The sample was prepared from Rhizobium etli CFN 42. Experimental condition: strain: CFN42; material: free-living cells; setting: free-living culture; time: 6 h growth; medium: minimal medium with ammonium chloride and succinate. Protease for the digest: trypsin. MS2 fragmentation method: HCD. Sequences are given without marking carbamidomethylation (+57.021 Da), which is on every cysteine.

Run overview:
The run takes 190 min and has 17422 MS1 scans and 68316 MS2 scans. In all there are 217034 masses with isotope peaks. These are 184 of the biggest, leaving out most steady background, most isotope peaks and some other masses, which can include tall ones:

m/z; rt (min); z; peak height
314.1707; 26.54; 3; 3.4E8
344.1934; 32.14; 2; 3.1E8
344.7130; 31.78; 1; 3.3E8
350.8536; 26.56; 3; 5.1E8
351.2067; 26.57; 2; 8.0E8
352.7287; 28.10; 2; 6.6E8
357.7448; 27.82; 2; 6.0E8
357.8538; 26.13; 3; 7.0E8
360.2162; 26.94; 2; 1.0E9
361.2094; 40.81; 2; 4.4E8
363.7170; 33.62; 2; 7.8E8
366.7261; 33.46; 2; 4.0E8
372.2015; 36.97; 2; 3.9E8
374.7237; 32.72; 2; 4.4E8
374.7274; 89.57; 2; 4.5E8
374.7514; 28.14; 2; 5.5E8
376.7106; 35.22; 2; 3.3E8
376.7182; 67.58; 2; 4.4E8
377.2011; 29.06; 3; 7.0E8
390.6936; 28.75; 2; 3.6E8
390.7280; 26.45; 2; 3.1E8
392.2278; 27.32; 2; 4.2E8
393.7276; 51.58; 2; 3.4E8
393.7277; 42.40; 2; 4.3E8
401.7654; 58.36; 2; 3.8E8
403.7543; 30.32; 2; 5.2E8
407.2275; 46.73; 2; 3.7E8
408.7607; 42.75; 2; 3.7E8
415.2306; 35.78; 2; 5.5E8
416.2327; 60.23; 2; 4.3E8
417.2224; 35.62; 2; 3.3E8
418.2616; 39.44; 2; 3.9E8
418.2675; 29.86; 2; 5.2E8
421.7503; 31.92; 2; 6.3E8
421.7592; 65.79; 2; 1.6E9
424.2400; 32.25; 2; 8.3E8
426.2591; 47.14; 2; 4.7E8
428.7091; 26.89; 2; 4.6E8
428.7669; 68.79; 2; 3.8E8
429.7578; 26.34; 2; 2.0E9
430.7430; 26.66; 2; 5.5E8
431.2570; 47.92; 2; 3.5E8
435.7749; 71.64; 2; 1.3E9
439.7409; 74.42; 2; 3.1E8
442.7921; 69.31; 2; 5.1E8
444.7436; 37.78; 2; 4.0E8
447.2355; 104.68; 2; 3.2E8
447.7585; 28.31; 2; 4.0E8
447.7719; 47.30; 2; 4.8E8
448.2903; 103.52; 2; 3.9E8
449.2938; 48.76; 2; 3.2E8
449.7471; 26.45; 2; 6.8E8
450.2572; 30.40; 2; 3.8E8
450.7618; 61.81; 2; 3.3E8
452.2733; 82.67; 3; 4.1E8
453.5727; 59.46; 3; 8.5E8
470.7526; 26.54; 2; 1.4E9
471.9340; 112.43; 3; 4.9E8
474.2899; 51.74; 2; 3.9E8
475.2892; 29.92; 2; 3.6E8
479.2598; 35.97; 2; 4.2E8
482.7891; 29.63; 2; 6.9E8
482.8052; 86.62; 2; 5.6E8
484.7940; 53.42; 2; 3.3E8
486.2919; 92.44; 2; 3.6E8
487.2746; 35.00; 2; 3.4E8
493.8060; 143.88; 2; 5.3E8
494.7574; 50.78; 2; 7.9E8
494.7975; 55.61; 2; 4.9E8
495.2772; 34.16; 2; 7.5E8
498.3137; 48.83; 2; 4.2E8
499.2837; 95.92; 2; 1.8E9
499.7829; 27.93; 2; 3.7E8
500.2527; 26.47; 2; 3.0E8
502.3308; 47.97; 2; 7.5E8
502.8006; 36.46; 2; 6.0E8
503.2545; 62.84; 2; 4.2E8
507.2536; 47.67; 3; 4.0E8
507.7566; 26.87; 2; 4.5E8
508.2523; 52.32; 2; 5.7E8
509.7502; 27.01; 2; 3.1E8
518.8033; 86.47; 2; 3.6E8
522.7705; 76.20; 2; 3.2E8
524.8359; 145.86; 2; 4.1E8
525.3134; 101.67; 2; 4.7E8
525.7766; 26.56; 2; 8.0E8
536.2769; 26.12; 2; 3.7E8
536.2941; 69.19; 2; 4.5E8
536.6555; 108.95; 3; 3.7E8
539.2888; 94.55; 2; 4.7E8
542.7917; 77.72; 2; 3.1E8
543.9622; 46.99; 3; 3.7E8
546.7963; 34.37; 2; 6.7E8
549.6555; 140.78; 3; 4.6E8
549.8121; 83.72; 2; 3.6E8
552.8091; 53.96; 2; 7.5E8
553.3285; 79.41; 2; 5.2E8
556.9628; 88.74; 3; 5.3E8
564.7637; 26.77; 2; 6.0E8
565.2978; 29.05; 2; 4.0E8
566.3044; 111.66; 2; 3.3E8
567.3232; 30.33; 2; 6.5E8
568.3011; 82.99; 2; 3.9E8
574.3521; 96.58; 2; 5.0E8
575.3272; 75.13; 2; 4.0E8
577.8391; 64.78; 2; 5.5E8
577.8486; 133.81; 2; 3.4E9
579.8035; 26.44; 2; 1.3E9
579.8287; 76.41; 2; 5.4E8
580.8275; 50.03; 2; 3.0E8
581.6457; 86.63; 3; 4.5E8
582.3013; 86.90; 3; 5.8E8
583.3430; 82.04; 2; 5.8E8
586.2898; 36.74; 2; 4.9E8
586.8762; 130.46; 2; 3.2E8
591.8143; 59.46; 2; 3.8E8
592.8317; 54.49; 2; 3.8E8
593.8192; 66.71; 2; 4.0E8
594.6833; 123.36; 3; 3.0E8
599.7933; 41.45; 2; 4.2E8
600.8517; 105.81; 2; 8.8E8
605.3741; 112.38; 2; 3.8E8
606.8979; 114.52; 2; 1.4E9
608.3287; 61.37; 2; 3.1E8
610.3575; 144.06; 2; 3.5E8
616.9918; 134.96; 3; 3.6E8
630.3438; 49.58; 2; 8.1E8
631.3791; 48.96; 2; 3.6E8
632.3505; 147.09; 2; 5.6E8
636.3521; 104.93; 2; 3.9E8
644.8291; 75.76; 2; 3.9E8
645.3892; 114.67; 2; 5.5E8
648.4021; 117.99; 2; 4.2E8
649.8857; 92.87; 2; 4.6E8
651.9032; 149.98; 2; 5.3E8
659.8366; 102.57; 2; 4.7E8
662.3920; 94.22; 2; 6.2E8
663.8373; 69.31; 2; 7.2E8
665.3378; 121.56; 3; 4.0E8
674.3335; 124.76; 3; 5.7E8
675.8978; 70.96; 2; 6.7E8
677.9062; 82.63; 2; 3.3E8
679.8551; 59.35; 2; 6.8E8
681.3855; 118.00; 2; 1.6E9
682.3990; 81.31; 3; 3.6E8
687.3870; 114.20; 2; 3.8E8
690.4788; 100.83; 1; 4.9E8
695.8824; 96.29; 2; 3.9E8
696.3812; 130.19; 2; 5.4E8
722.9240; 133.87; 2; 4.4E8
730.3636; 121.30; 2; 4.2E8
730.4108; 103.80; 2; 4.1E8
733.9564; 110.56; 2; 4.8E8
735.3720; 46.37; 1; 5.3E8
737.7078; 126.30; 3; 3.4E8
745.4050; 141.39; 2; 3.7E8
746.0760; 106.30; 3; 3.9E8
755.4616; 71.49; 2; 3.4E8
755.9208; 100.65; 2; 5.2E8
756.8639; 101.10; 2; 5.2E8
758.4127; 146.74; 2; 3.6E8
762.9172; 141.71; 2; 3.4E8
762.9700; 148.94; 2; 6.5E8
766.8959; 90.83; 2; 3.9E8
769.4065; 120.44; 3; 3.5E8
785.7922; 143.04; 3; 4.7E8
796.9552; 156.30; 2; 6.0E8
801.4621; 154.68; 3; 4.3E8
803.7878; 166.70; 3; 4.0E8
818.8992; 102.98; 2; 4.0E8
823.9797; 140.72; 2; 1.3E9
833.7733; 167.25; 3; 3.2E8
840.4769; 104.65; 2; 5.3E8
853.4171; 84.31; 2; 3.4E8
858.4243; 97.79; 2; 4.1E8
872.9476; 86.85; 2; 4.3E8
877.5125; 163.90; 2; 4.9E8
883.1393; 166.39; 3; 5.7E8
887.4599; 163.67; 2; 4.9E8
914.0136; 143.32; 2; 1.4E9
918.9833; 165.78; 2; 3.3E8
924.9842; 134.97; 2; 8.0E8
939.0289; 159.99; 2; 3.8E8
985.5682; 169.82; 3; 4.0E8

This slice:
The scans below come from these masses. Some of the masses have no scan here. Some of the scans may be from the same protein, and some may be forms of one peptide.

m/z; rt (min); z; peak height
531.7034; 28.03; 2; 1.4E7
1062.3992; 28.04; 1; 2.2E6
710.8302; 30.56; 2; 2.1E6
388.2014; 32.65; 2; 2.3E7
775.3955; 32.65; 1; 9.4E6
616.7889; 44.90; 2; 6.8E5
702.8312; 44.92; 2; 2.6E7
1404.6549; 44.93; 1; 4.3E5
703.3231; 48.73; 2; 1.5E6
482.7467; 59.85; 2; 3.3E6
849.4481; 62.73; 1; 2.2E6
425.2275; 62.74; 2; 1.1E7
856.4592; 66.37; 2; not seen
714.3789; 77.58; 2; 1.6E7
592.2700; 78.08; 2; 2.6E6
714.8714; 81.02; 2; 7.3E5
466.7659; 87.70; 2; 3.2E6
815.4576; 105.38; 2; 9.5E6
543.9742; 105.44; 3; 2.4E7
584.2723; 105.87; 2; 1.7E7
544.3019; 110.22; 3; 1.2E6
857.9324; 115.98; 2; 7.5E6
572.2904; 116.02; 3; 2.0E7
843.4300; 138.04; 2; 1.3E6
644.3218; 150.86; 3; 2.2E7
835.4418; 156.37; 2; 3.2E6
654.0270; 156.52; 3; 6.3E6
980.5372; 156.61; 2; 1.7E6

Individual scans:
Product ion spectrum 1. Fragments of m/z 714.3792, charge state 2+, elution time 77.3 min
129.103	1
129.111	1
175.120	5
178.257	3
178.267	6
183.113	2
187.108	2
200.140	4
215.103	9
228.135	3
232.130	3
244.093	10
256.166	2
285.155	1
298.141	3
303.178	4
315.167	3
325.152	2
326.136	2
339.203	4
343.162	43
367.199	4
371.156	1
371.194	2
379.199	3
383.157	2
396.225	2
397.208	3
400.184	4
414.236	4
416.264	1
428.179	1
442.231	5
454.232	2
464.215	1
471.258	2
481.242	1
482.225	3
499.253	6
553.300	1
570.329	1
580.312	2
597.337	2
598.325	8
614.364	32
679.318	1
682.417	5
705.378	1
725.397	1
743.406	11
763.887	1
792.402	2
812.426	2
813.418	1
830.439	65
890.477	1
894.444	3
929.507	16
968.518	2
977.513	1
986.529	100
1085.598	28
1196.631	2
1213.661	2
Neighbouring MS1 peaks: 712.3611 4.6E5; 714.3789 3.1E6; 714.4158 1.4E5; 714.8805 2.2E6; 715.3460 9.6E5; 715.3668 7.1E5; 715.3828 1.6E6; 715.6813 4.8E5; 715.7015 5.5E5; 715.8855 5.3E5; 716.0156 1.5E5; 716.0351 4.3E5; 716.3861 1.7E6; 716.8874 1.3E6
Peaks accounted for:
175.120: y1
303.178: y2
416.264: y3
614.364: y5
743.406: y6
830.439: y7
929.507: y8
986.529: y9
1085.598: y10
1213.661: y11
215.103: b2
343.162: b3
442.231: b4
499.253: b5
598.325: b6
597.337: y5-NH3
725.397: y6-H2O
812.426: y7-H2O
813.418: y7-NH3
968.518: y9-H2O
1196.631: y11-NH3
325.152: b3-H2O
326.136: b3-NH3
481.242: b5-H2O
482.225: b5-NH3
580.312: b6-H2O
187.108: a2
315.167: a3
414.236: a4
471.258: a5
570.329: a6
705.378: precursor-H2O 2+
200.140: internal-QV-CO
228.135: internal-QV
244.093: internal-DQ
256.166: internal-VGV
285.155: internal-QVG
400.184: internal-DQVG
Proposed peptide: VDQVGVSEPTIQR
Probability: 99%
Protein: Multifunctional fusion protein (secD1, Q2KCI9)

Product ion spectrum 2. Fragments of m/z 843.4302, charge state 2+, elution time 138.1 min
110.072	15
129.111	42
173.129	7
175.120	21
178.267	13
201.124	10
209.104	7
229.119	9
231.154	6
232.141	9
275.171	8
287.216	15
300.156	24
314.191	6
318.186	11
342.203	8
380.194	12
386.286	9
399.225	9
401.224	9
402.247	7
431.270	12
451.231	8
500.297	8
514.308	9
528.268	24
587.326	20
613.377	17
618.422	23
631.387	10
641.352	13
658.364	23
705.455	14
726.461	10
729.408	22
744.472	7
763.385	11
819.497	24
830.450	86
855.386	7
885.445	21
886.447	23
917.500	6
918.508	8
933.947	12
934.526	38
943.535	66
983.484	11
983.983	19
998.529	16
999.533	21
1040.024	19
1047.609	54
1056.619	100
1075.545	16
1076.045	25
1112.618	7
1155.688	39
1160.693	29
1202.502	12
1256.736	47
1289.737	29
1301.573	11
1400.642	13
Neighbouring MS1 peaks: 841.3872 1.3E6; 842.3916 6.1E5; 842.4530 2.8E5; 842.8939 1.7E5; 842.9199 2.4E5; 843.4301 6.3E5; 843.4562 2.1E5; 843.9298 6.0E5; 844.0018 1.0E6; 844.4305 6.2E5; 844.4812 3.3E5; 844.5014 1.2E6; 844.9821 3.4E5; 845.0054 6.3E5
Peaks accounted for:
175.120: y1
885.445: y8
998.529: y9
886.447: y8 M+1
Proposed peptide: LAGADM[+15.9949]IIGVDINPDR
Probability: 60%
Other candidates: another sequence or form, probability 40%
Protein: S-(hydroxymethyl)glutathione dehydrogenase (adhCch, Q2K829), if the peptide is right

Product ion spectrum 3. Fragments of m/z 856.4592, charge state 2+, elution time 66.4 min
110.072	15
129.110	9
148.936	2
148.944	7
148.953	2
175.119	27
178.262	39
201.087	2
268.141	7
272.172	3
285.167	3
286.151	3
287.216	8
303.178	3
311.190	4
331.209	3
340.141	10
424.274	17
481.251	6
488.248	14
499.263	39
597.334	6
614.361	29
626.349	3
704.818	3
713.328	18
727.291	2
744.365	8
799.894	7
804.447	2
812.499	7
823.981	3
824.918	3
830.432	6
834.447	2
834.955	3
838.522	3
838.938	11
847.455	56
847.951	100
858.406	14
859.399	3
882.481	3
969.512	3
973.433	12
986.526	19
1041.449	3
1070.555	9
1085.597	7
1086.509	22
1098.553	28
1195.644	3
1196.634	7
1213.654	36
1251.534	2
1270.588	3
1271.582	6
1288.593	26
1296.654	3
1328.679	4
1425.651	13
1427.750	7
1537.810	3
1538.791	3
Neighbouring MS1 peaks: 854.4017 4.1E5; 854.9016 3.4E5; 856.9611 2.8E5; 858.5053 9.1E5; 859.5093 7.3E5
Against scan 1, the neutral mass is about 284.16 Da heavier. Recurring here: that scan's y1, y2, y5, y7, y9, y10 and y11. Shifted by that mass: scan 1's b2 to 499.263 (b4 here), b6 to 882.481 (b8 here).
Peaks accounted for:
175.119: y1
303.178: y2
614.361: y5
830.432: y7
986.526: y9
1085.597: y10
1213.654: y11
1328.679: y12
1427.750: y13
285.167: b2
499.263: b4
882.481: b8
969.512: b9
1098.553: b10
1296.654: b12
1537.810: b14
286.151: y2-NH3
597.334: y5-NH3
1195.644: y11-H2O
1196.634: y11-NH3
268.141: b2-NH3
481.251: b4-H2O
1070.555: a10
847.455: precursor-H2O 2+
847.951: precursor-NH3 2+
Proposed peptide: QRVDQVGVSEPTIQR
Probability: 99%
Protein: Multifunctional fusion protein (secD1, Q2KCI9)

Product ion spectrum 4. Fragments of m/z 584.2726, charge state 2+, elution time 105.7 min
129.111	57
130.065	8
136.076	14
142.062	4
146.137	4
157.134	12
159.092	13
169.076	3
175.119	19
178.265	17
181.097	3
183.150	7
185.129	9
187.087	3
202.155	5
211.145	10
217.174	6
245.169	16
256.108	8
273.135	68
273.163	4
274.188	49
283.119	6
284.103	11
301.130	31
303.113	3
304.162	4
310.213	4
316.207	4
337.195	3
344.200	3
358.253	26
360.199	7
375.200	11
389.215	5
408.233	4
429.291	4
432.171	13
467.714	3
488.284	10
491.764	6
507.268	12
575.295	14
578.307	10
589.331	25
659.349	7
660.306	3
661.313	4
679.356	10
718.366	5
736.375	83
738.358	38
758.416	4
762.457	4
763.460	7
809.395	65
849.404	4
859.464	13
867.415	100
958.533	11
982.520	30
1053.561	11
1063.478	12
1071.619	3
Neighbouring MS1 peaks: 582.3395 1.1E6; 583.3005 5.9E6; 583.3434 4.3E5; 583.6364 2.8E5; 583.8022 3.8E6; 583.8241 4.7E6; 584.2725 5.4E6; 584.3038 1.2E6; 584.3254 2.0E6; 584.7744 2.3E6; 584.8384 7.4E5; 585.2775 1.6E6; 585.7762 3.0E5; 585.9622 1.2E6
Peaks accounted for:
175.119: y1
360.199: y4
507.268: y5
578.307: y6
679.356: y7
736.375: y8
867.415: y9
301.130: b2
432.171: b3
718.366: y8-H2O
849.404: y9-H2O
283.119: b2-H2O
284.103: b2-NH3
273.135: a2
159.092: Imm-W
Proposed peptide: NWMGTAFGGAR
Probability: 99%
Protein: S-(hydroxymethyl)glutathione dehydrogenase (adhCch, Q2K829)

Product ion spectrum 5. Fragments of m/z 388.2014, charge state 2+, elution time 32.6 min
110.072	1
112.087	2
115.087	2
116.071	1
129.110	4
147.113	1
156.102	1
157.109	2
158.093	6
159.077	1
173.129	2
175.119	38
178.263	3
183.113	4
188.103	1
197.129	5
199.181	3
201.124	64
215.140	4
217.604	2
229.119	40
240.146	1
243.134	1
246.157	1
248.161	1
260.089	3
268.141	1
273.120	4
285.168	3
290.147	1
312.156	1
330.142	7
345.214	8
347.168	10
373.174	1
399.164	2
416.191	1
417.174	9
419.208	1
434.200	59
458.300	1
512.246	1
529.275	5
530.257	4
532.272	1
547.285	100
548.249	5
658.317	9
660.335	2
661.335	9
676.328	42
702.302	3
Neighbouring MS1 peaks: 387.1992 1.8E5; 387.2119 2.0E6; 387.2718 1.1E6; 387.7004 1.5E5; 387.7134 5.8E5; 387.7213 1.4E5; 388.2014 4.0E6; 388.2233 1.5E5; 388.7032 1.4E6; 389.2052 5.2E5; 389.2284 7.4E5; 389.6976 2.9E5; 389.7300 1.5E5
Peaks accounted for:
175.119: y1
290.147: y2
347.168: y3
434.200: y4
217.604: y4 2+
547.285: y5
676.328: y6
229.119: b2
157.109: y1-H2O
158.093: y1-NH3
273.120: y2-NH3
330.142: y3-NH3
416.191: y4-H2O
417.174: y4-NH3
529.275: y5-H2O
530.257: y5-NH3
658.317: y6-H2O
201.124: a2
215.140: internal-EI-CO
243.134: internal-EI
260.089: internal-SGD
373.174: internal-ISGD
112.087: Imm-R-NH3
Proposed peptide: VEISGDR
Probability: 98%
Protein: Multifunctional fusion protein (secD1, Q2KCI9)

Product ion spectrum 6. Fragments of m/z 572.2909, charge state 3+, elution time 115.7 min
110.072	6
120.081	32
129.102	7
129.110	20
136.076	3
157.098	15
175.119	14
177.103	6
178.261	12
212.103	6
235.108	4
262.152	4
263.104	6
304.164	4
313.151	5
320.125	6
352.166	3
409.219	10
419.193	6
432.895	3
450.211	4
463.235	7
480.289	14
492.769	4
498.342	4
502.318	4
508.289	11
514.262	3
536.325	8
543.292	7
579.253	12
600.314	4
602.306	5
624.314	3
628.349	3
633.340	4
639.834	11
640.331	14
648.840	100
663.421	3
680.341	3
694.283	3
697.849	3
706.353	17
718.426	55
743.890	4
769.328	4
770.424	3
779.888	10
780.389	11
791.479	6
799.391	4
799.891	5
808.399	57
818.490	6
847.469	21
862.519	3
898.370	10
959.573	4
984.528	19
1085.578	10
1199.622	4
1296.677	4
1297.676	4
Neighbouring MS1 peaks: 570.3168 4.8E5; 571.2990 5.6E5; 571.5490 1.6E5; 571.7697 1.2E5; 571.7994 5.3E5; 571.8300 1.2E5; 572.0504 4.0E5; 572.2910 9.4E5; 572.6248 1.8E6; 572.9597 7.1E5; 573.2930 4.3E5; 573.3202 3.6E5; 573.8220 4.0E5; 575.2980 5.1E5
Peaks accounted for:
175.119: y1
409.219: y3
508.289: y4
718.426: y6
847.469: y7
984.528: y8
492.769: y8 2+
1085.578: y9
543.292: y9 2+
1199.622: y10
600.314: y10 2+
1296.677: y11
648.840: y11 2+
706.353: y12 2+
779.888: y13 2+
808.399: y14 2+
157.098: b2
304.164: b3
419.193: b4
639.834: y11-H2O 2+
640.331: y11-NH3 2+
799.391: y14-H2O 2+
799.891: y14-NH3 2+
129.102: a2
212.103: internal-PN
235.108: internal-SF
263.104: internal-FD
313.151: internal-PNT
320.125: internal-GFD
450.211: internal-PNTH
579.253: internal-PNTHE
110.072: Imm-H
120.081: Imm-F
780.389: y13 2+ M+1
1297.676: y11 M+1
Proposed peptide: VGFDPNTHEPIVSFR
Probability: 99%
Protein: Multifunctional fusion protein (secD1, Q2KCI9)

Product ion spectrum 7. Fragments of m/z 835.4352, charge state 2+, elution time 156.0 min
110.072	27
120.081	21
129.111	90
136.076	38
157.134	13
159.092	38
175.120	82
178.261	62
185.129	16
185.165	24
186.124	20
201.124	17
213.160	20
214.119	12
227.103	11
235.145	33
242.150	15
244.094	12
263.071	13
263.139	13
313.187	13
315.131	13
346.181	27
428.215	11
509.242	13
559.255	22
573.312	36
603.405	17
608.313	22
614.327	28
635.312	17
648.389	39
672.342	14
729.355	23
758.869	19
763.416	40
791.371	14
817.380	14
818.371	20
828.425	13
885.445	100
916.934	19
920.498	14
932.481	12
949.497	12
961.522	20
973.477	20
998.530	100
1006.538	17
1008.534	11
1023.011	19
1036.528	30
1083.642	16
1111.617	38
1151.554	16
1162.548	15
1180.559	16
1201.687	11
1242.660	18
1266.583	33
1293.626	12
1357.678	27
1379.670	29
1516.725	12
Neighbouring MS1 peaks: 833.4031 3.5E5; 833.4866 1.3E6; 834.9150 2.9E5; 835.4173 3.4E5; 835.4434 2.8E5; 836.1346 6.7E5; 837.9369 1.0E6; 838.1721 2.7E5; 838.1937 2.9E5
Peaks accounted for:
175.120: y1
614.327: y5
729.355: y6
828.425: y7
885.445: y8
998.530: y9
1111.617: y10
1242.660: y11
1357.678: y12
185.129: b2
242.150: b3
313.187: b4
428.215: b5
559.255: b6
672.342: b7
157.134: a2
244.094: internal-GAD
315.131: internal-AGAD
Proposed peptide: LAGADMIIGVDINPDR
Probability: 99%
Protein: S-(hydroxymethyl)glutathione dehydrogenase (adhCch, Q2K829)

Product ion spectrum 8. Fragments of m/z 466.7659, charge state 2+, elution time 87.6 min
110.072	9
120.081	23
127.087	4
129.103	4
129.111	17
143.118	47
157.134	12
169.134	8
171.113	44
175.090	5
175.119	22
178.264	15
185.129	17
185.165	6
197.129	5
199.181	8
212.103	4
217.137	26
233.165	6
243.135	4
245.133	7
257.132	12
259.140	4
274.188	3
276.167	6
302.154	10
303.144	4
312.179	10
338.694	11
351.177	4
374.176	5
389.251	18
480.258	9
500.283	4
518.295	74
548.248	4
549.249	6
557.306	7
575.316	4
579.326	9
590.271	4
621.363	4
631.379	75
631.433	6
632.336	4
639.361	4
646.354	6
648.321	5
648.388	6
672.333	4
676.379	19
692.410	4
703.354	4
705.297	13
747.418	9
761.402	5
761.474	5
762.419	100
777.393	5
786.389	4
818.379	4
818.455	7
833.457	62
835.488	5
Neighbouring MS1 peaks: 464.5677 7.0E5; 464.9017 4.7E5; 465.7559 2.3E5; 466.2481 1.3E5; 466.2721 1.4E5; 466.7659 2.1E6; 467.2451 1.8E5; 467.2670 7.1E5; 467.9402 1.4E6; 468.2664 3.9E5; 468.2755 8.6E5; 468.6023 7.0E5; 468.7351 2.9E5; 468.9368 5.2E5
Peaks accounted for:
175.119: y1
276.167: y2
389.251: y3
518.295: y4
631.379: y5
762.419: y6
833.457: y7
171.113: b2
302.154: b3
259.140: y2-NH3
500.283: y4-H2O
639.361: b6-H2O
143.118: a2
217.137: internal-MI-CO
243.135: internal-IE
245.133: internal-MI
374.176: internal-MIE
Proposed peptide: VAMIEITR
Probability: 99%
Protein: Multifunctional fusion protein (secD1, Q2KCI9)

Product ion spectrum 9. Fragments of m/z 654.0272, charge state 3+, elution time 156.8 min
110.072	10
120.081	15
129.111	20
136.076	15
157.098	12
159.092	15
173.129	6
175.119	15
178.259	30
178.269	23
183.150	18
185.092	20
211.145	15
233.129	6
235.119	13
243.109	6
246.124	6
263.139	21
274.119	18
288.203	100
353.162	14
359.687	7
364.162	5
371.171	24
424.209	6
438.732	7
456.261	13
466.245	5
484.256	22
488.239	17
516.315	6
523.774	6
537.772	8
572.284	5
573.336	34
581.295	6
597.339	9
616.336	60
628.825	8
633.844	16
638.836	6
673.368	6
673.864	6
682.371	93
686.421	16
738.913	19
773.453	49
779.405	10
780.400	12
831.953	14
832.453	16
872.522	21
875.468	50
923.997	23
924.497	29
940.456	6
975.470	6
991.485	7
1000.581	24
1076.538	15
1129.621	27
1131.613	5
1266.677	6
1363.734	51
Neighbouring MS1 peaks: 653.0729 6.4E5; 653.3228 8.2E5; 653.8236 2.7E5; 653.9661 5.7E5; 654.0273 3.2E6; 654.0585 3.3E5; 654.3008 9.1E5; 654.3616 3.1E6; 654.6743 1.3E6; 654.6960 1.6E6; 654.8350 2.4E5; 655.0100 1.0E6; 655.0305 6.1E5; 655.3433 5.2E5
Peaks accounted for:
175.119: y1
288.203: y2
516.315: y4
573.336: y5
686.421: y6
773.453: y7
872.522: y8
1000.581: y9
1129.621: y10
1266.677: y11
633.844: y11 2+
1363.734: y12
682.371: y12 2+
738.913: y13 2+
831.953: y14 2+
875.468: y15 2+
923.997: y16 2+
616.336: y16 3+
211.145: b2
484.256: b4
597.339: b5
673.368: y12-H2O 2+
673.864: y12-NH3 2+
466.245: b4-H2O
628.825: b11-H2O 2+
183.150: a2
456.261: a4
157.098: internal-PS-CO
185.092: internal-PS
235.119: internal-PH
246.124: internal-SW-CO
274.119: internal-SW
353.162: internal-PSW-H2O
364.162: internal-PHE
371.171: internal-PSW
110.072: Imm-H
159.092: Imm-W
832.453: y14 2+ M+1
924.497: y16 2+ M+1
Proposed peptide: IPSWLPHEQVSLGLDLR
Probability: 60%
Other candidates: LPSWLPHEQVSLGLDLR, probability 35%
Protein: Multifunctional fusion protein (secD1, Q2KCI9)

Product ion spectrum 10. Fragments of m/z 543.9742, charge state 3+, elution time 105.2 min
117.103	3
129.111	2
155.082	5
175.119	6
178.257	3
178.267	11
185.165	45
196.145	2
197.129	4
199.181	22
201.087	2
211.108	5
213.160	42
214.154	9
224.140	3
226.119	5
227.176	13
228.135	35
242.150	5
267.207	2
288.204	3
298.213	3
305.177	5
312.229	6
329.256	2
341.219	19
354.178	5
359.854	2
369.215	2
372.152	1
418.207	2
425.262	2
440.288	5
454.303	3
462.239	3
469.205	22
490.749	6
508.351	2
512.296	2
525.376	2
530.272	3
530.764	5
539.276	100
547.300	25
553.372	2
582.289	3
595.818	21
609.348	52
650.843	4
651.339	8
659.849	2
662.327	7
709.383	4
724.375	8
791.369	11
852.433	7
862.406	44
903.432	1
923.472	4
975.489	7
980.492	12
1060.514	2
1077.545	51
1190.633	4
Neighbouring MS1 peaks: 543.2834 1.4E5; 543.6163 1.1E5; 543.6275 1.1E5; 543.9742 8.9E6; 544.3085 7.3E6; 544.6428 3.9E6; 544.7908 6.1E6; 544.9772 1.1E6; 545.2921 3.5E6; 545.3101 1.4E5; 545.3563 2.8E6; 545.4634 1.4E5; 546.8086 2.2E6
Peaks accounted for:
175.119: y1
288.204: y2
425.262: y3
512.296: y4
609.348: y5
305.177: y5 2+
724.375: y6
852.433: y7
923.472: y8
462.239: y8 2+
980.492: y9
490.749: y9 2+
1077.545: y10
539.276: y10 2+
1190.633: y11
595.818: y11 2+
659.849: y12 2+
709.383: y13 2+
213.160: b2
312.229: b3
440.288: b4
553.372: b5
354.178: y6-NH3 2+
418.207: y7-NH3 2+
1060.514: y10-NH3
530.272: y10-H2O 2+
530.764: y10-NH3 2+
650.843: y12-H2O 2+
651.339: y12-NH3 2+
185.165: a2
525.376: a5
155.082: internal-PG
214.154: internal-QL-CO
226.119: internal-PGA
228.135: internal-VQ
242.150: internal-QL
341.219: internal-LVQ
372.152: internal-GAQD
454.303: internal-LVQL
469.205: internal-PGAQD
Proposed peptide: VLVQLPGAQDPSHLR
Probability: 99%
Protein: Multifunctional fusion protein (secD1, Q2KCI9)
Likely co-fragmented peptide: LLAEDPFQR [z=2] - b2 227.176, b3 298.213, y4 547.300, y5 662.327, y6 791.369, y7 862.406, y8 975.489

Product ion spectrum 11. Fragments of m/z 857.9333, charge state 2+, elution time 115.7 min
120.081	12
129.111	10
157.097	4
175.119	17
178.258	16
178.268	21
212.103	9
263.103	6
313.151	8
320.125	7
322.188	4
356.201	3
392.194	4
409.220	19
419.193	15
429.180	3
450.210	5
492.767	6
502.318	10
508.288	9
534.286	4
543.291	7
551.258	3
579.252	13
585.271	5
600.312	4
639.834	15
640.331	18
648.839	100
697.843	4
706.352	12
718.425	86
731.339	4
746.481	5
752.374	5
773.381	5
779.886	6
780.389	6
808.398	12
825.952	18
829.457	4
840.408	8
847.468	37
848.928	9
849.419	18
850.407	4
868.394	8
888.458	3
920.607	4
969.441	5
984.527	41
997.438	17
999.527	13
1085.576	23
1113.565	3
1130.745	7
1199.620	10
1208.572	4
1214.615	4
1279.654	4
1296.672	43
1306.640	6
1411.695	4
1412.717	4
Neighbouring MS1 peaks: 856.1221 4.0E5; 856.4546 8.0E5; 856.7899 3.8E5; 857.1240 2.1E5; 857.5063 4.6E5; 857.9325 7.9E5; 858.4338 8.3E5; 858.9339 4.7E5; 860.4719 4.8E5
Same neutral mass as scan 6, at another charge and at about the same time. Recurring here: that scan's y9 2+, y10, y10 2+, y11, y11 2+, y12 2+, y13 2+ and y14 2+.
Peaks accounted for:
175.119: y1
322.188: y2
409.220: y3
508.288: y4
718.425: y6
847.468: y7
984.527: y8
492.767: y8 2+
1085.576: y9
543.291: y9 2+
1199.620: y10
600.312: y10 2+
1296.672: y11
648.839: y11 2+
1411.695: y12
706.352: y12 2+
779.886: y13 2+
808.398: y14 2+
157.097: b2
419.193: b4
731.339: b7
868.394: b8
997.438: b9
1306.640: b12
392.194: y3-NH3
829.457: y7-H2O
534.286: y9-H2O 2+
1279.654: y11-NH3
639.834: y11-H2O 2+
640.331: y11-NH3 2+
697.843: y12-NH3 2+
969.441: a9
848.928: precursor-H2O 2+
849.419: precursor-NH3 2+
212.103: internal-PN
263.103: internal-FD
313.151: internal-PNT
320.125: internal-GFD
450.210: internal-PNTH
579.252: internal-PNTHE
120.081: Imm-F
780.389: y13 2+ M+1
Proposed peptide: VGFDPNTHEPIVSFR
Probability: 99%
Protein: Multifunctional fusion protein (secD1, Q2KCI9)

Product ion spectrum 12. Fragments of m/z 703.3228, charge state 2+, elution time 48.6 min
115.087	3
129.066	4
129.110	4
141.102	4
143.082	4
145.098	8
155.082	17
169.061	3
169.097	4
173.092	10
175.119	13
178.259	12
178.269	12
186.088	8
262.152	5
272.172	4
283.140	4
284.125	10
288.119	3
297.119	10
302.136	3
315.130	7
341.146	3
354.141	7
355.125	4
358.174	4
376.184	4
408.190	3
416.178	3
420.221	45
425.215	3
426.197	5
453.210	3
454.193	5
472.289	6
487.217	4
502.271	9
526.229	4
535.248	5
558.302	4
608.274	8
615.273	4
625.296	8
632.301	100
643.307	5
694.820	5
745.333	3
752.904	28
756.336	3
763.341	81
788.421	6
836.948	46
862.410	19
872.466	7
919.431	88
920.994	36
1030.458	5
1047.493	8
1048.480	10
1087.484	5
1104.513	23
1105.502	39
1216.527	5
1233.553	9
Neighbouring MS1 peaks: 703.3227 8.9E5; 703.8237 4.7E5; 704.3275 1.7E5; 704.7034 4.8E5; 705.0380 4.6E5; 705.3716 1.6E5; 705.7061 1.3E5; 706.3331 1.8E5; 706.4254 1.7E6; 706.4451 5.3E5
Peaks accounted for:
175.119: y1
262.152: y2
420.221: y4
535.248: y5
632.301: y6
763.341: y7
862.410: y8
919.431: y9
1048.480: y10
1105.502: y11
1233.553: y12
173.092: b2
358.174: b4
487.217: b5
643.307: b7
615.273: y6-NH3
745.333: y7-H2O
1030.458: y10-H2O
1087.484: y11-H2O
1216.527: y12-NH3
608.274: y12-H2O 2+
155.082: b2-H2O
283.140: b3-H2O
284.125: b3-NH3
341.146: b4-NH3
526.229: b6-H2O
625.296: b7-H2O
756.336: b8-H2O
145.098: a2
186.088: internal-QG
315.130: internal-QGQ[+0.9840]
416.178: internal-TQGQ[+0.9840]
Proposed peptide: ATQGQ[+0.9840]GVMPDGTSR
Probability: 85%
Other candidates: ATQ[+0.9840]GQGVMPDGTSR, probability 15%
Protein: S-(hydroxymethyl)glutathione dehydrogenase (adhCch, Q2K829)

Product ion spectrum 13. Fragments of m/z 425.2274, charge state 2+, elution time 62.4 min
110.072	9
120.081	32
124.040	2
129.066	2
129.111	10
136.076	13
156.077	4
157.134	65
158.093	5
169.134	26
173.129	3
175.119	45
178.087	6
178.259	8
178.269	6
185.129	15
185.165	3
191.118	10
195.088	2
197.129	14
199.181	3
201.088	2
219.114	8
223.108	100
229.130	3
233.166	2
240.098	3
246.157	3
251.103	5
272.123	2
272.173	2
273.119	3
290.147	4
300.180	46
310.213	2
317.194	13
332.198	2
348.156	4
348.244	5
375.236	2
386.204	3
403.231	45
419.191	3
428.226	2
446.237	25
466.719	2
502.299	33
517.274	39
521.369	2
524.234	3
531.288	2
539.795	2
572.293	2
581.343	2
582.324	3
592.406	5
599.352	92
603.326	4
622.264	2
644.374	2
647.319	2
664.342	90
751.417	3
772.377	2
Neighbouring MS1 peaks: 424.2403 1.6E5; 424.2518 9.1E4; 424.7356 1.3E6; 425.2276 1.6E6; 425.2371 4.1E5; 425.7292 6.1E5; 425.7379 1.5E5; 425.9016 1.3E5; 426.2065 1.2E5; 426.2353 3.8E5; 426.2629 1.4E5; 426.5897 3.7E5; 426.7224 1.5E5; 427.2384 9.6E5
Peaks accounted for:
175.119: y1
290.147: y2
403.231: y3
502.299: y4
599.352: y5
300.180: y5 2+
251.103: b2
348.156: b3
158.093: y1-NH3
273.119: y2-NH3
386.204: y3-NH3
581.343: y5-H2O
582.324: y5-NH3
223.108: a2
169.134: internal-PV-CO
197.129: internal-PV
310.213: internal-PVL
136.076: Imm-Y
Proposed peptide: SYPVLDR
Probability: 90%
Protein: Multifunctional fusion protein (secD1, Q2KCI9)
Likely co-fragmented peptide: AIFAEAAR [z=2] - b2 185.129, y2 246.157, y3 317.194, b3 332.198, y4 446.237, y5 517.274, y6 664.342

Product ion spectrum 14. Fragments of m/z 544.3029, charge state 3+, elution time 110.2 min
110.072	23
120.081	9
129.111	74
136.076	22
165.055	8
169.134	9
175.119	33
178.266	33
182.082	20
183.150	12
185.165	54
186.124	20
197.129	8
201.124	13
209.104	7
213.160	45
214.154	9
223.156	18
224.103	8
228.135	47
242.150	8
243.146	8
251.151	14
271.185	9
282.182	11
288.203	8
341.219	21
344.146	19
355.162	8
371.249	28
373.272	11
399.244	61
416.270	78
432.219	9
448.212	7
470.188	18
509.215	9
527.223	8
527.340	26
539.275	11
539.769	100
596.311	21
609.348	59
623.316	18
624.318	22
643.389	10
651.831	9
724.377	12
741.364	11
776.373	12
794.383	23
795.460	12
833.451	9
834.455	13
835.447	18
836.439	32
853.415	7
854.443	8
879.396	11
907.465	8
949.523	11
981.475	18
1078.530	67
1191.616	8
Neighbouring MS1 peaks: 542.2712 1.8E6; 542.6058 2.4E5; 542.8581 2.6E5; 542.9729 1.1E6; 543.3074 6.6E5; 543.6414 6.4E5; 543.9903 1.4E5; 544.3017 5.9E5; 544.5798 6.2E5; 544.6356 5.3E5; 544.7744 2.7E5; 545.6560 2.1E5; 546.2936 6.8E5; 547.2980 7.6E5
Against scan 10, this peptide measures about 0.99 Da heavier. Recurring here: scan 10's b2, y1, y2, y5 and y6. Moved by the same mass, divided by the ion's charge: scan 10's y7 to 853.415, y9 to 981.475, y10 to 1078.530, y10 2+ to 539.769, y11 to 1191.616.
Peaks accounted for:
175.119: y1
288.203: y2
609.348: y5
724.377: y6
853.415: y7
981.475: y9
1078.530: y10
539.769: y10 2+
1191.616: y11
596.311: y11 2+
213.160: b2
651.831: y12-NH3 2+
185.165: a2
341.219: internal-LVQ
355.162: internal-PGAQ[+0.9840]
470.188: internal-PGAQ[+0.9840]D
110.072: Imm-H
Proposed peptide: VLVQLPGAQ[+0.9840]DPSHLR
Probability: 98%
Protein: Multifunctional fusion protein (secD1, Q2KCI9)

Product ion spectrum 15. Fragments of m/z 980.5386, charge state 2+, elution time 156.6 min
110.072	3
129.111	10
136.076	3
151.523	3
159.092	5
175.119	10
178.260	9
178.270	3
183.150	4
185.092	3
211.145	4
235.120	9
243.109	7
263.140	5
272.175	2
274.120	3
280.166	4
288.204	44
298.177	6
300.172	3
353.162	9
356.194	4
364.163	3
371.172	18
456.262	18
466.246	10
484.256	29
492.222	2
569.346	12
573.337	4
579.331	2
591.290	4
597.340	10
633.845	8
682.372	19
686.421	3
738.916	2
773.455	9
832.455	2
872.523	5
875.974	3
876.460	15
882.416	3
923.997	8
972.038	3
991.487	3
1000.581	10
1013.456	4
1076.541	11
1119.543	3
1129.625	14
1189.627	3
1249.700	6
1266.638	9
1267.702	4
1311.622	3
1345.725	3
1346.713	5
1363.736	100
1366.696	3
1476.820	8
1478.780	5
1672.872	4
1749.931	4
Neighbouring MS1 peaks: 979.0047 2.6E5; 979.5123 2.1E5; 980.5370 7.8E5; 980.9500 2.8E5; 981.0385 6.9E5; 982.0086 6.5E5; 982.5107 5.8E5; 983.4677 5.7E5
Peaks accounted for:
175.119: y1
288.204: y2
573.337: y5
686.421: y6
773.455: y7
872.523: y8
1000.581: y9
1129.625: y10
633.845: y11 2+
1363.736: y12
682.372: y12 2+
1476.820: y13
738.916: y13 2+
1749.931: y15
923.997: y16 2+
211.145: b2
298.177: b3
484.256: b4
597.340: b5
1672.872: b15
1345.725: y12-H2O
1346.713: y12-NH3
280.166: b3-H2O
466.246: b4-H2O
579.331: b5-H2O
183.150: a2
456.262: a4
569.346: a5
185.092: internal-PS
235.120: internal-PH
274.120: internal-SW
300.172: internal-WL
353.162: internal-PSW-H2O
364.163: internal-PHE
371.172: internal-PSW
492.222: internal-PHEQ
591.290: internal-PHEQV
110.072: Imm-H
159.092: Imm-W
Proposed peptide: IPSWLPHEQVSLGLDLR
Probability: 60%
Other candidates: LPSWLPHEQVSLGLDLR, probability 35%
Protein: Multifunctional fusion protein (secD1, Q2KCI9)
Likely co-fragmented peptide: NQLQIVFQDPYGSLSPR [z=2] - b2 243.109, y2 272.175, b3 356.194, y8 876.460, y9 991.487, y10 1119.543

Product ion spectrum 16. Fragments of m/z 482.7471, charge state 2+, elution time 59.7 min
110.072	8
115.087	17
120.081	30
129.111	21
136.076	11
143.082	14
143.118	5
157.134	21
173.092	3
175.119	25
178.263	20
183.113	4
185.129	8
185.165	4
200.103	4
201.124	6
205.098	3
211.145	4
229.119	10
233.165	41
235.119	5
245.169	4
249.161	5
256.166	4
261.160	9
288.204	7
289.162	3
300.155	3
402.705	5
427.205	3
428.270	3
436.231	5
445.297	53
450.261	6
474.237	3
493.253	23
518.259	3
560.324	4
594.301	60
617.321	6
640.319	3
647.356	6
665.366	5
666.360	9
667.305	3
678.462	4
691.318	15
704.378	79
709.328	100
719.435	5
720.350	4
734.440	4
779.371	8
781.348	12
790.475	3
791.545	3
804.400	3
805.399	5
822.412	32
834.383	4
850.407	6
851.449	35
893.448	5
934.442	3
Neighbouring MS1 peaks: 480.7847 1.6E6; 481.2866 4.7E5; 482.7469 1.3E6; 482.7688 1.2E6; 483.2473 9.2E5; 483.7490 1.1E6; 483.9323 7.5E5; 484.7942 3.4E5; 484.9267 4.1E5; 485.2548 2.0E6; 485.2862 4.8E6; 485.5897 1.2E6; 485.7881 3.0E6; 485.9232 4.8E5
Peaks accounted for:
175.119: y1
289.162: y2
436.231: y3
493.253: y4
594.301: y5
709.328: y6
822.412: y7
893.448: y8
143.082: b2
256.166: b3
691.318: y6-H2O
804.400: y7-H2O
402.705: y7-H2O 2+
115.087: a2
474.237: precursor-NH3 2+
157.134: internal-AI-CO
185.129: internal-AI
201.124: internal-ID-CO
205.098: internal-GF
229.119: internal-ID
300.155: internal-AID
120.081: Imm-F
Proposed peptide: AAIDTGFNR
Probability: 99%
Protein: Multifunctional fusion protein (secD1, Q2KCI9)

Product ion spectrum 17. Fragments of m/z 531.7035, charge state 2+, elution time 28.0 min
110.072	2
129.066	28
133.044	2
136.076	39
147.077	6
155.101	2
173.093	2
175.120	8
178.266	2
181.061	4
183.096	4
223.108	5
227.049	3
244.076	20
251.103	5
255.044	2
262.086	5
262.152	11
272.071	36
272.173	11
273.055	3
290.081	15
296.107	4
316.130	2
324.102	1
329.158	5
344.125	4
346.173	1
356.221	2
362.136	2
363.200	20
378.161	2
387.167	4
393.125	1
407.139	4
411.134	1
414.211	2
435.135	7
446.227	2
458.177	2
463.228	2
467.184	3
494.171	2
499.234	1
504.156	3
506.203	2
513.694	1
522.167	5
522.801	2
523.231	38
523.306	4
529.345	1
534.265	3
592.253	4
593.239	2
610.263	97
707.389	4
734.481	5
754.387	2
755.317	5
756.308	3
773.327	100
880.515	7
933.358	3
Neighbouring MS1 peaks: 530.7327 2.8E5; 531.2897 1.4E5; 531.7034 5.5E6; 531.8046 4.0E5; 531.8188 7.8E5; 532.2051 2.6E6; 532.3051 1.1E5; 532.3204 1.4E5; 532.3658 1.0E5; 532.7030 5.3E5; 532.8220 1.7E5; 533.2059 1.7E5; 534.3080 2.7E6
Peaks accounted for:
175.120: y1
262.152: y2
363.200: y3
523.231: y4
610.263: y5
773.327: y6
387.167: y6 2+
933.358: y7
467.184: y7 2+
290.081: b2
346.173: y3-NH3
506.203: y4-NH3
592.253: y5-H2O
593.239: y5-NH3
755.317: y6-H2O
756.308: y6-NH3
378.161: y6-H2O 2+
458.177: y7-H2O 2+
272.071: b2-H2O
435.135: b3-H2O
522.167: b4-H2O
262.086: a2
223.108: internal-YS-CO
251.103: internal-YS
296.107: internal-CY-CO
324.102: internal-CY
393.125: internal-CYS-H2O
411.134: internal-CYS
133.044: Imm-C(cam)
136.076: Imm-Y
Proposed peptide: ECYSCTSR
Probability: 99%
Protein: S-(hydroxymethyl)glutathione dehydrogenase (adhCch, Q2K829)

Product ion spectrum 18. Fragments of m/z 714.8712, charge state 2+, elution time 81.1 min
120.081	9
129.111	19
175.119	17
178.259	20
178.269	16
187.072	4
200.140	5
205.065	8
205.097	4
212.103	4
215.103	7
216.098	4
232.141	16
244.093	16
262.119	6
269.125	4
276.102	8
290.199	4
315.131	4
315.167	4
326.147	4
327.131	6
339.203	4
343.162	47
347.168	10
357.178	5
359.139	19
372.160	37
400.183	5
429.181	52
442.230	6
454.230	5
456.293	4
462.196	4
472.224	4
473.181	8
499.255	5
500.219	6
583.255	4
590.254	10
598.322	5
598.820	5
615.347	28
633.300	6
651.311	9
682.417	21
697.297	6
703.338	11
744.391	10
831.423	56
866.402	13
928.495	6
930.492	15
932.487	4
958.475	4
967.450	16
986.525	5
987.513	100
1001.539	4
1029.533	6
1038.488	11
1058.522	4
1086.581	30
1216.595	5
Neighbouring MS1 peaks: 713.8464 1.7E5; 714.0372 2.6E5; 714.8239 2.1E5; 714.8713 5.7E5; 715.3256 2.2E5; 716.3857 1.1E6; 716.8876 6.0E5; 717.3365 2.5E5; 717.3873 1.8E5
Compared with scan 1, this peptide measures about 0.98 Da heavier. Recurring here: scan 1's b2, b3, b4, b5, b6 and y1. Shifted by that mass: that scan's y5 to 615.347, y6 to 744.391, y7 to 831.423, y8 to 930.492, y9 to 987.513.
Peaks accounted for:
175.119: y1
615.347: y5
744.391: y6
831.423: y7
930.492: y8
987.513: y9
1086.581: y10
215.103: b2
343.162: b3
442.230: b4
499.255: b5
598.322: b6
598.820: y11-H2O 2+
315.167: a3
216.098: internal-DQ-CO
244.093: internal-DQ
400.183: internal-DQVG
Proposed peptide: VDQVGVSEPTIQ[+0.9840]R
Probability: 95%
Protein: Multifunctional fusion protein (secD1, Q2KCI9)

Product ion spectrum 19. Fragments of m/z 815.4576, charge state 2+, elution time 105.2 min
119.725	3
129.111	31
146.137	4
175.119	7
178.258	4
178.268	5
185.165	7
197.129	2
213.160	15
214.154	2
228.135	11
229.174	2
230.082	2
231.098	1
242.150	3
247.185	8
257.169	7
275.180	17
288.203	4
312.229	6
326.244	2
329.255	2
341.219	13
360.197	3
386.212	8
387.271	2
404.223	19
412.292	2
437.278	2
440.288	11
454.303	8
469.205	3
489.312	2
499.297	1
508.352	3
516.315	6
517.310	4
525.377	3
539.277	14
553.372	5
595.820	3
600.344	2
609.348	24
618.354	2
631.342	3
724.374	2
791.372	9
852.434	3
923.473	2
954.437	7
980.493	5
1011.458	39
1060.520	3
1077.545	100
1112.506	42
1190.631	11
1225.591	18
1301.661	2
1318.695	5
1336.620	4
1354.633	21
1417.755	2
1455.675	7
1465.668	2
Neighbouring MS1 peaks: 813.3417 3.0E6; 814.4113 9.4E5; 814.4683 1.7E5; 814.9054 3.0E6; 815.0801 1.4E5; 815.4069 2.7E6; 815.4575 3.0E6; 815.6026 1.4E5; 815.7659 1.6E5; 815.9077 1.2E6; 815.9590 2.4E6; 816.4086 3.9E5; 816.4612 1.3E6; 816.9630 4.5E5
The same neutral mass as scan 10, at another charge and at about the same time. Recurring here: that scan's y6, y7, y8, y9, y10, y10 2+, y11 and y11 2+.
Peaks accounted for:
175.119: y1
288.203: y2
609.348: y5
724.374: y6
852.434: y7
923.473: y8
980.493: y9
1077.545: y10
539.277: y10 2+
1190.631: y11
595.820: y11 2+
1318.695: y12
1417.755: y13
213.160: b2
312.229: b3
440.288: b4
553.372: b5
1060.520: y10-NH3
1301.661: y12-NH3
185.165: a2
412.292: a4
525.377: a5
214.154: internal-QL-CO
228.135: internal-VQ
242.150: internal-QL
341.219: internal-LVQ
454.303: internal-LVQL
469.205: internal-PGAQD
Proposed peptide: VLVQLPGAQDPSHLR
Probability: 99%
Protein: Multifunctional fusion protein (secD1, Q2KCI9)

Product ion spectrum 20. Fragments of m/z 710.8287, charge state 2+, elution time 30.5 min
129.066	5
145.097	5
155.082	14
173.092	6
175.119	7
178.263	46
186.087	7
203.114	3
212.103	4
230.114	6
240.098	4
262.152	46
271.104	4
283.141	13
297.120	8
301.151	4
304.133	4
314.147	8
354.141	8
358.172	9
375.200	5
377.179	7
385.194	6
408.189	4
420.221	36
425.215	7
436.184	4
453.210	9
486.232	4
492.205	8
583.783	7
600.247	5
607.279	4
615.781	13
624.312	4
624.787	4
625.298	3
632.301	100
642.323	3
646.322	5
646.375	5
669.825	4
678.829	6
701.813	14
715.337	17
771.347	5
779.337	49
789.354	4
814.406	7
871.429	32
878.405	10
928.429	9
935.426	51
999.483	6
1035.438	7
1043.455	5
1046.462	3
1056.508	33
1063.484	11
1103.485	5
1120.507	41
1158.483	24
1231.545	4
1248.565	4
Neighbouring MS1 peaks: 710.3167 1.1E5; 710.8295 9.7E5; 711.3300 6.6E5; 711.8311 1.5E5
Compared with scan 12, this peptide measures about 15.01 Da heavier. Shared peaks include scan 12's b2, b4, y1, y2, y4 and y6. Moved by the same mass: that scan's y10 to 1063.484, y11 to 1120.507, y12 to 1248.565.
Peaks accounted for:
175.119: y1
262.152: y2
420.221: y4
632.301: y6
779.337: y7
878.405: y8
935.426: y9
1063.484: y10
1120.507: y11
1248.565: y12
624.787: y12 2+
173.092: b2
301.151: b3
358.172: b4
486.232: b5
642.323: b7
789.354: b8
715.337: y7-CH4SO
814.406: y8-CH4SO
871.429: y9-CH4SO
999.483: y10-CH4SO
1046.462: y10-NH3
1056.508: y11-CH4SO
1103.485: y11-NH3
1231.545: y12-NH3
615.781: y12-H2O 2+
155.082: b2-H2O
283.141: b3-H2O
624.312: b7-H2O
625.298: b7-NH3
771.347: b8-H2O
145.097: a2
678.829: precursor-CH4SO 2+
186.087: internal-QG
212.103: internal-TQ-H2O
230.114: internal-TQ
304.133: internal-GVM[+15.9949]
314.147: internal-QGQ
Proposed peptide: ATQGQGVM[+15.9949]PDGTSR
Probability: 99%
Protein: S-(hydroxymethyl)glutathione dehydrogenase (adhCch, Q2K829)

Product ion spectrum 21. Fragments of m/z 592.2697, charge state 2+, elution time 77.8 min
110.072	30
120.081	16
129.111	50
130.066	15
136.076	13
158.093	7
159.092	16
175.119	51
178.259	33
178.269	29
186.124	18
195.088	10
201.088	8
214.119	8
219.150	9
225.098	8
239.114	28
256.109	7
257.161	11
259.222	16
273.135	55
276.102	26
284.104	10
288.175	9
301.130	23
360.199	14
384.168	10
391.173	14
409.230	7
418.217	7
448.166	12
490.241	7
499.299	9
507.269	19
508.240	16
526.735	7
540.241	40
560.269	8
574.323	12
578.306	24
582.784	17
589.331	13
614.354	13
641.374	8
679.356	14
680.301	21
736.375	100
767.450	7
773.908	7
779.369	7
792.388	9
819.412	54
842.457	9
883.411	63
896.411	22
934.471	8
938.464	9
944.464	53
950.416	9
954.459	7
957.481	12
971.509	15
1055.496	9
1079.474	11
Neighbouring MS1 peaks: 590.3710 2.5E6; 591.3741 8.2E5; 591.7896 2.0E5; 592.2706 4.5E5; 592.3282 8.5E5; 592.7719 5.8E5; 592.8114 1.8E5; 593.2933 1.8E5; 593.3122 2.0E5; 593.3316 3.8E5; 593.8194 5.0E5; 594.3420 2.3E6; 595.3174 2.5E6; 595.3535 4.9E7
Against scan 4, the neutral mass is about 15.99 Da heavier. Recurring here: that scan's b2, y1, y4, y5, y6, y7 and y8. Moved by the same mass: that scan's b3 to 448.166, y9 to 883.411.
Peaks accounted for:
175.119: y1
360.199: y4
507.269: y5
578.306: y6
679.356: y7
736.375: y8
883.411: y9
301.130: b2
448.166: b3
158.093: y1-NH3
490.241: y5-NH3
819.412: y9-CH4SO
526.735: y10-NH3 2+
284.104: b2-NH3
384.168: b3-CH4SO
273.135: a2
560.269: precursor-CH4SO 2+
120.081: Imm-F
159.092: Imm-W
Proposed peptide: NWM[+15.9949]GTAFGGAR
Probability: 99%
Protein: S-(hydroxymethyl)glutathione dehydrogenase (adhCch, Q2K829)

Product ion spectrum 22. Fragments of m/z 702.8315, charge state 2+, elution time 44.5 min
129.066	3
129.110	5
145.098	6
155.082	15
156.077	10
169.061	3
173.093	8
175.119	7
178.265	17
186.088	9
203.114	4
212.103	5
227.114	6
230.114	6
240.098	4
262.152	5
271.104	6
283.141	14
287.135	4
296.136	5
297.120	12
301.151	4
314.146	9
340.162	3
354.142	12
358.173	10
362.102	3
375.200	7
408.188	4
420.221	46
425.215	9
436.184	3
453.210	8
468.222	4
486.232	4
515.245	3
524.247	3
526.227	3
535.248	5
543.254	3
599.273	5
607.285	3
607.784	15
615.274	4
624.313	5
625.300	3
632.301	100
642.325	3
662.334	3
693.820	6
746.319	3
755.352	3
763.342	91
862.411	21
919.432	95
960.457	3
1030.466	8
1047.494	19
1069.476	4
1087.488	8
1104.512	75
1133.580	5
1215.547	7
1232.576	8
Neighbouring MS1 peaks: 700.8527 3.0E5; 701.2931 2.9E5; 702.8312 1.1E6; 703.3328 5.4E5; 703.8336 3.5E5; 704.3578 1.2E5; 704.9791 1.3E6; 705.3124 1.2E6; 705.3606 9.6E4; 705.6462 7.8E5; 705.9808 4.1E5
Compared with scan 12, this peptide measures about 0.98 Da lighter. Shared peaks include scan 12's y1, y2, y4, y5, y6, y7, y8 and y9. Moved by the same mass: scan 12's b5 to 486.232, b7 to 642.325, y10 to 1047.494, y11 to 1104.512, y12 to 1232.576.
Peaks accounted for:
175.119: y1
262.152: y2
420.221: y4
535.248: y5
632.301: y6
763.342: y7
862.411: y8
919.432: y9
1047.494: y10
524.247: y10 2+
1104.512: y11
1232.576: y12
173.093: b2
301.151: b3
358.173: b4
486.232: b5
543.254: b6
642.325: b7
615.274: y6-NH3
746.319: y7-NH3
1030.466: y10-NH3
515.245: y10-H2O 2+
1087.488: y11-NH3
1215.547: y12-NH3
607.784: y12-H2O 2+
155.082: b2-H2O
283.141: b3-H2O
340.162: b4-H2O
468.222: b5-H2O
526.227: b6-NH3
624.313: b7-H2O
625.300: b7-NH3
755.352: b8-H2O
145.098: a2
186.088: internal-QG
212.103: internal-TQ-H2O
230.114: internal-TQ
287.135: internal-TQG
314.146: internal-QGQ
Proposed peptide: ATQGQGVMPDGTSR
Probability: 99%
Protein: S-(hydroxymethyl)glutathione dehydrogenase (adhCch, Q2K829)

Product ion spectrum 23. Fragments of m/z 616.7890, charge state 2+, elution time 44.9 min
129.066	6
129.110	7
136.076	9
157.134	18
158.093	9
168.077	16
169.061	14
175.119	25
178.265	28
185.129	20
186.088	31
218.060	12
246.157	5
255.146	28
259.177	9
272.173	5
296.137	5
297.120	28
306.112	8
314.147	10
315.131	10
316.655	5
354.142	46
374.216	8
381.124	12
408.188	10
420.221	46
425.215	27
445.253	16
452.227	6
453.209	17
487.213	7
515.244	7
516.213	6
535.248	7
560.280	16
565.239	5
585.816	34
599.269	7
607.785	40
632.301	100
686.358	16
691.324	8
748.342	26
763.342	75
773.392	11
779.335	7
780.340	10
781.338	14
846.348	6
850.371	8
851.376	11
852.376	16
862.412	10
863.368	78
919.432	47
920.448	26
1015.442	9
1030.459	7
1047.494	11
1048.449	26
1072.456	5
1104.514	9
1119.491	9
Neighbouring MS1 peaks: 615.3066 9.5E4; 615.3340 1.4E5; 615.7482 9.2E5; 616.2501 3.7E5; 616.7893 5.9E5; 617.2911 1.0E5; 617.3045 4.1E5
Relative to scan 22, the neutral mass is about 172.09 Da lighter. The two peak together, so the shorter may have broken off the longer in the ion source. The peaks in common include scan 22's y4, y5, y6, y7, y8, y9, y10 and y11. Moved by the same mass: scan 22's b4 to 186.088 (b2 here), b5 to 314.147 (b3 here).
Peaks accounted for:
175.119: y1
420.221: y4
535.248: y5
632.301: y6
316.655: y6 2+
763.342: y7
862.412: y8
919.432: y9
1047.494: y10
1104.514: y11
186.088: b2
314.147: b3
1030.459: y10-NH3
515.244: y10-H2O 2+
168.077: b2-H2O
169.061: b2-NH3
296.137: b3-H2O
297.120: b3-NH3
354.142: b4-NH3
452.227: b5-H2O
453.209: b5-NH3
852.376: b9-H2O
158.093: a2
607.785: precursor-H2O 2+
Proposed peptide: QGQGVMPDGTSR
Probability: 99%
Protein: S-(hydroxymethyl)glutathione dehydrogenase (adhCch, Q2K829)

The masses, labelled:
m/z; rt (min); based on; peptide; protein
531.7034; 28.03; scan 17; ECYSCTSR; adhCch
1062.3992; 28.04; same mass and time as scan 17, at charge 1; ECYSCTSR; adhCch
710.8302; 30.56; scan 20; ATQGQGVM[+15.9949]PDGTSR; adhCch
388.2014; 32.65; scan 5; VEISGDR; secD1
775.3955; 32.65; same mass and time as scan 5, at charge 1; VEISGDR; secD1
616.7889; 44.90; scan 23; QGQGVMPDGTSR; adhCch
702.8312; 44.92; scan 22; ATQGQGVMPDGTSR; adhCch
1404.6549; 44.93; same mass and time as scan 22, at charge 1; ATQGQGVMPDGTSR; adhCch
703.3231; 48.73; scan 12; ATQGQ[+0.9840]GVMPDGTSR (site uncertain); adhCch
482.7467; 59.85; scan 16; AAIDTGFNR; secD1
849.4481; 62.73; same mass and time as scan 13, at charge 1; SYPVLDR; secD1
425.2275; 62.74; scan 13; SYPVLDR; secD1
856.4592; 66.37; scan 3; QRVDQVGVSEPTIQR; secD1
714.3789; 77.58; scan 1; VDQVGVSEPTIQR; secD1
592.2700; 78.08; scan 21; NWM[+15.9949]GTAFGGAR; adhCch
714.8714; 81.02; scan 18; VDQVGVSEPTIQ[+0.9840]R; secD1
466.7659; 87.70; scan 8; VAMIEITR; secD1
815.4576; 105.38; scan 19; VLVQLPGAQDPSHLR; secD1
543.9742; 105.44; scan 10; VLVQLPGAQDPSHLR; secD1
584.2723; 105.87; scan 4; NWMGTAFGGAR; adhCch
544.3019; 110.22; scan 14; VLVQLPGAQ[+0.9840]DPSHLR; secD1
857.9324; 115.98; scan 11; VGFDPNTHEPIVSFR; secD1
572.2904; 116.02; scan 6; VGFDPNTHEPIVSFR; secD1
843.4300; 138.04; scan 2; LAGADM[+15.9949]IIGVDINPDR (uncertain); adhCch, if the peptide is right
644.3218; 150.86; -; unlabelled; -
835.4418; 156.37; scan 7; LAGADMIIGVDINPDR; adhCch
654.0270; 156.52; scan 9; IPSWLPHEQVSLGLDLR (I or L uncertain); secD1
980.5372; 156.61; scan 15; IPSWLPHEQVSLGLDLR (I or L uncertain); secD1

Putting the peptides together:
- Scans 1, 3, 5, 6, 8, 9, 10, 11, 13, 14, 15, 16, 18 and 19: 9 peptides of Multifunctional fusion protein (secD1, Q2KCI9). These scans cover residues 35-51, 168-182, 188-202, 236-249, 255-269, 446-454 and 505-512 of its 849 residues.
- Scans 4, 7, 12, 17, 20, 21, 22 and 23: 5 peptides of S-(hydroxymethyl)glutathione dehydrogenase (adhCch, Q2K829). These scans cover residues 94-101, 111-124, 208-223 and 314-324 of its 375 residues. Scan 2 may belong here too.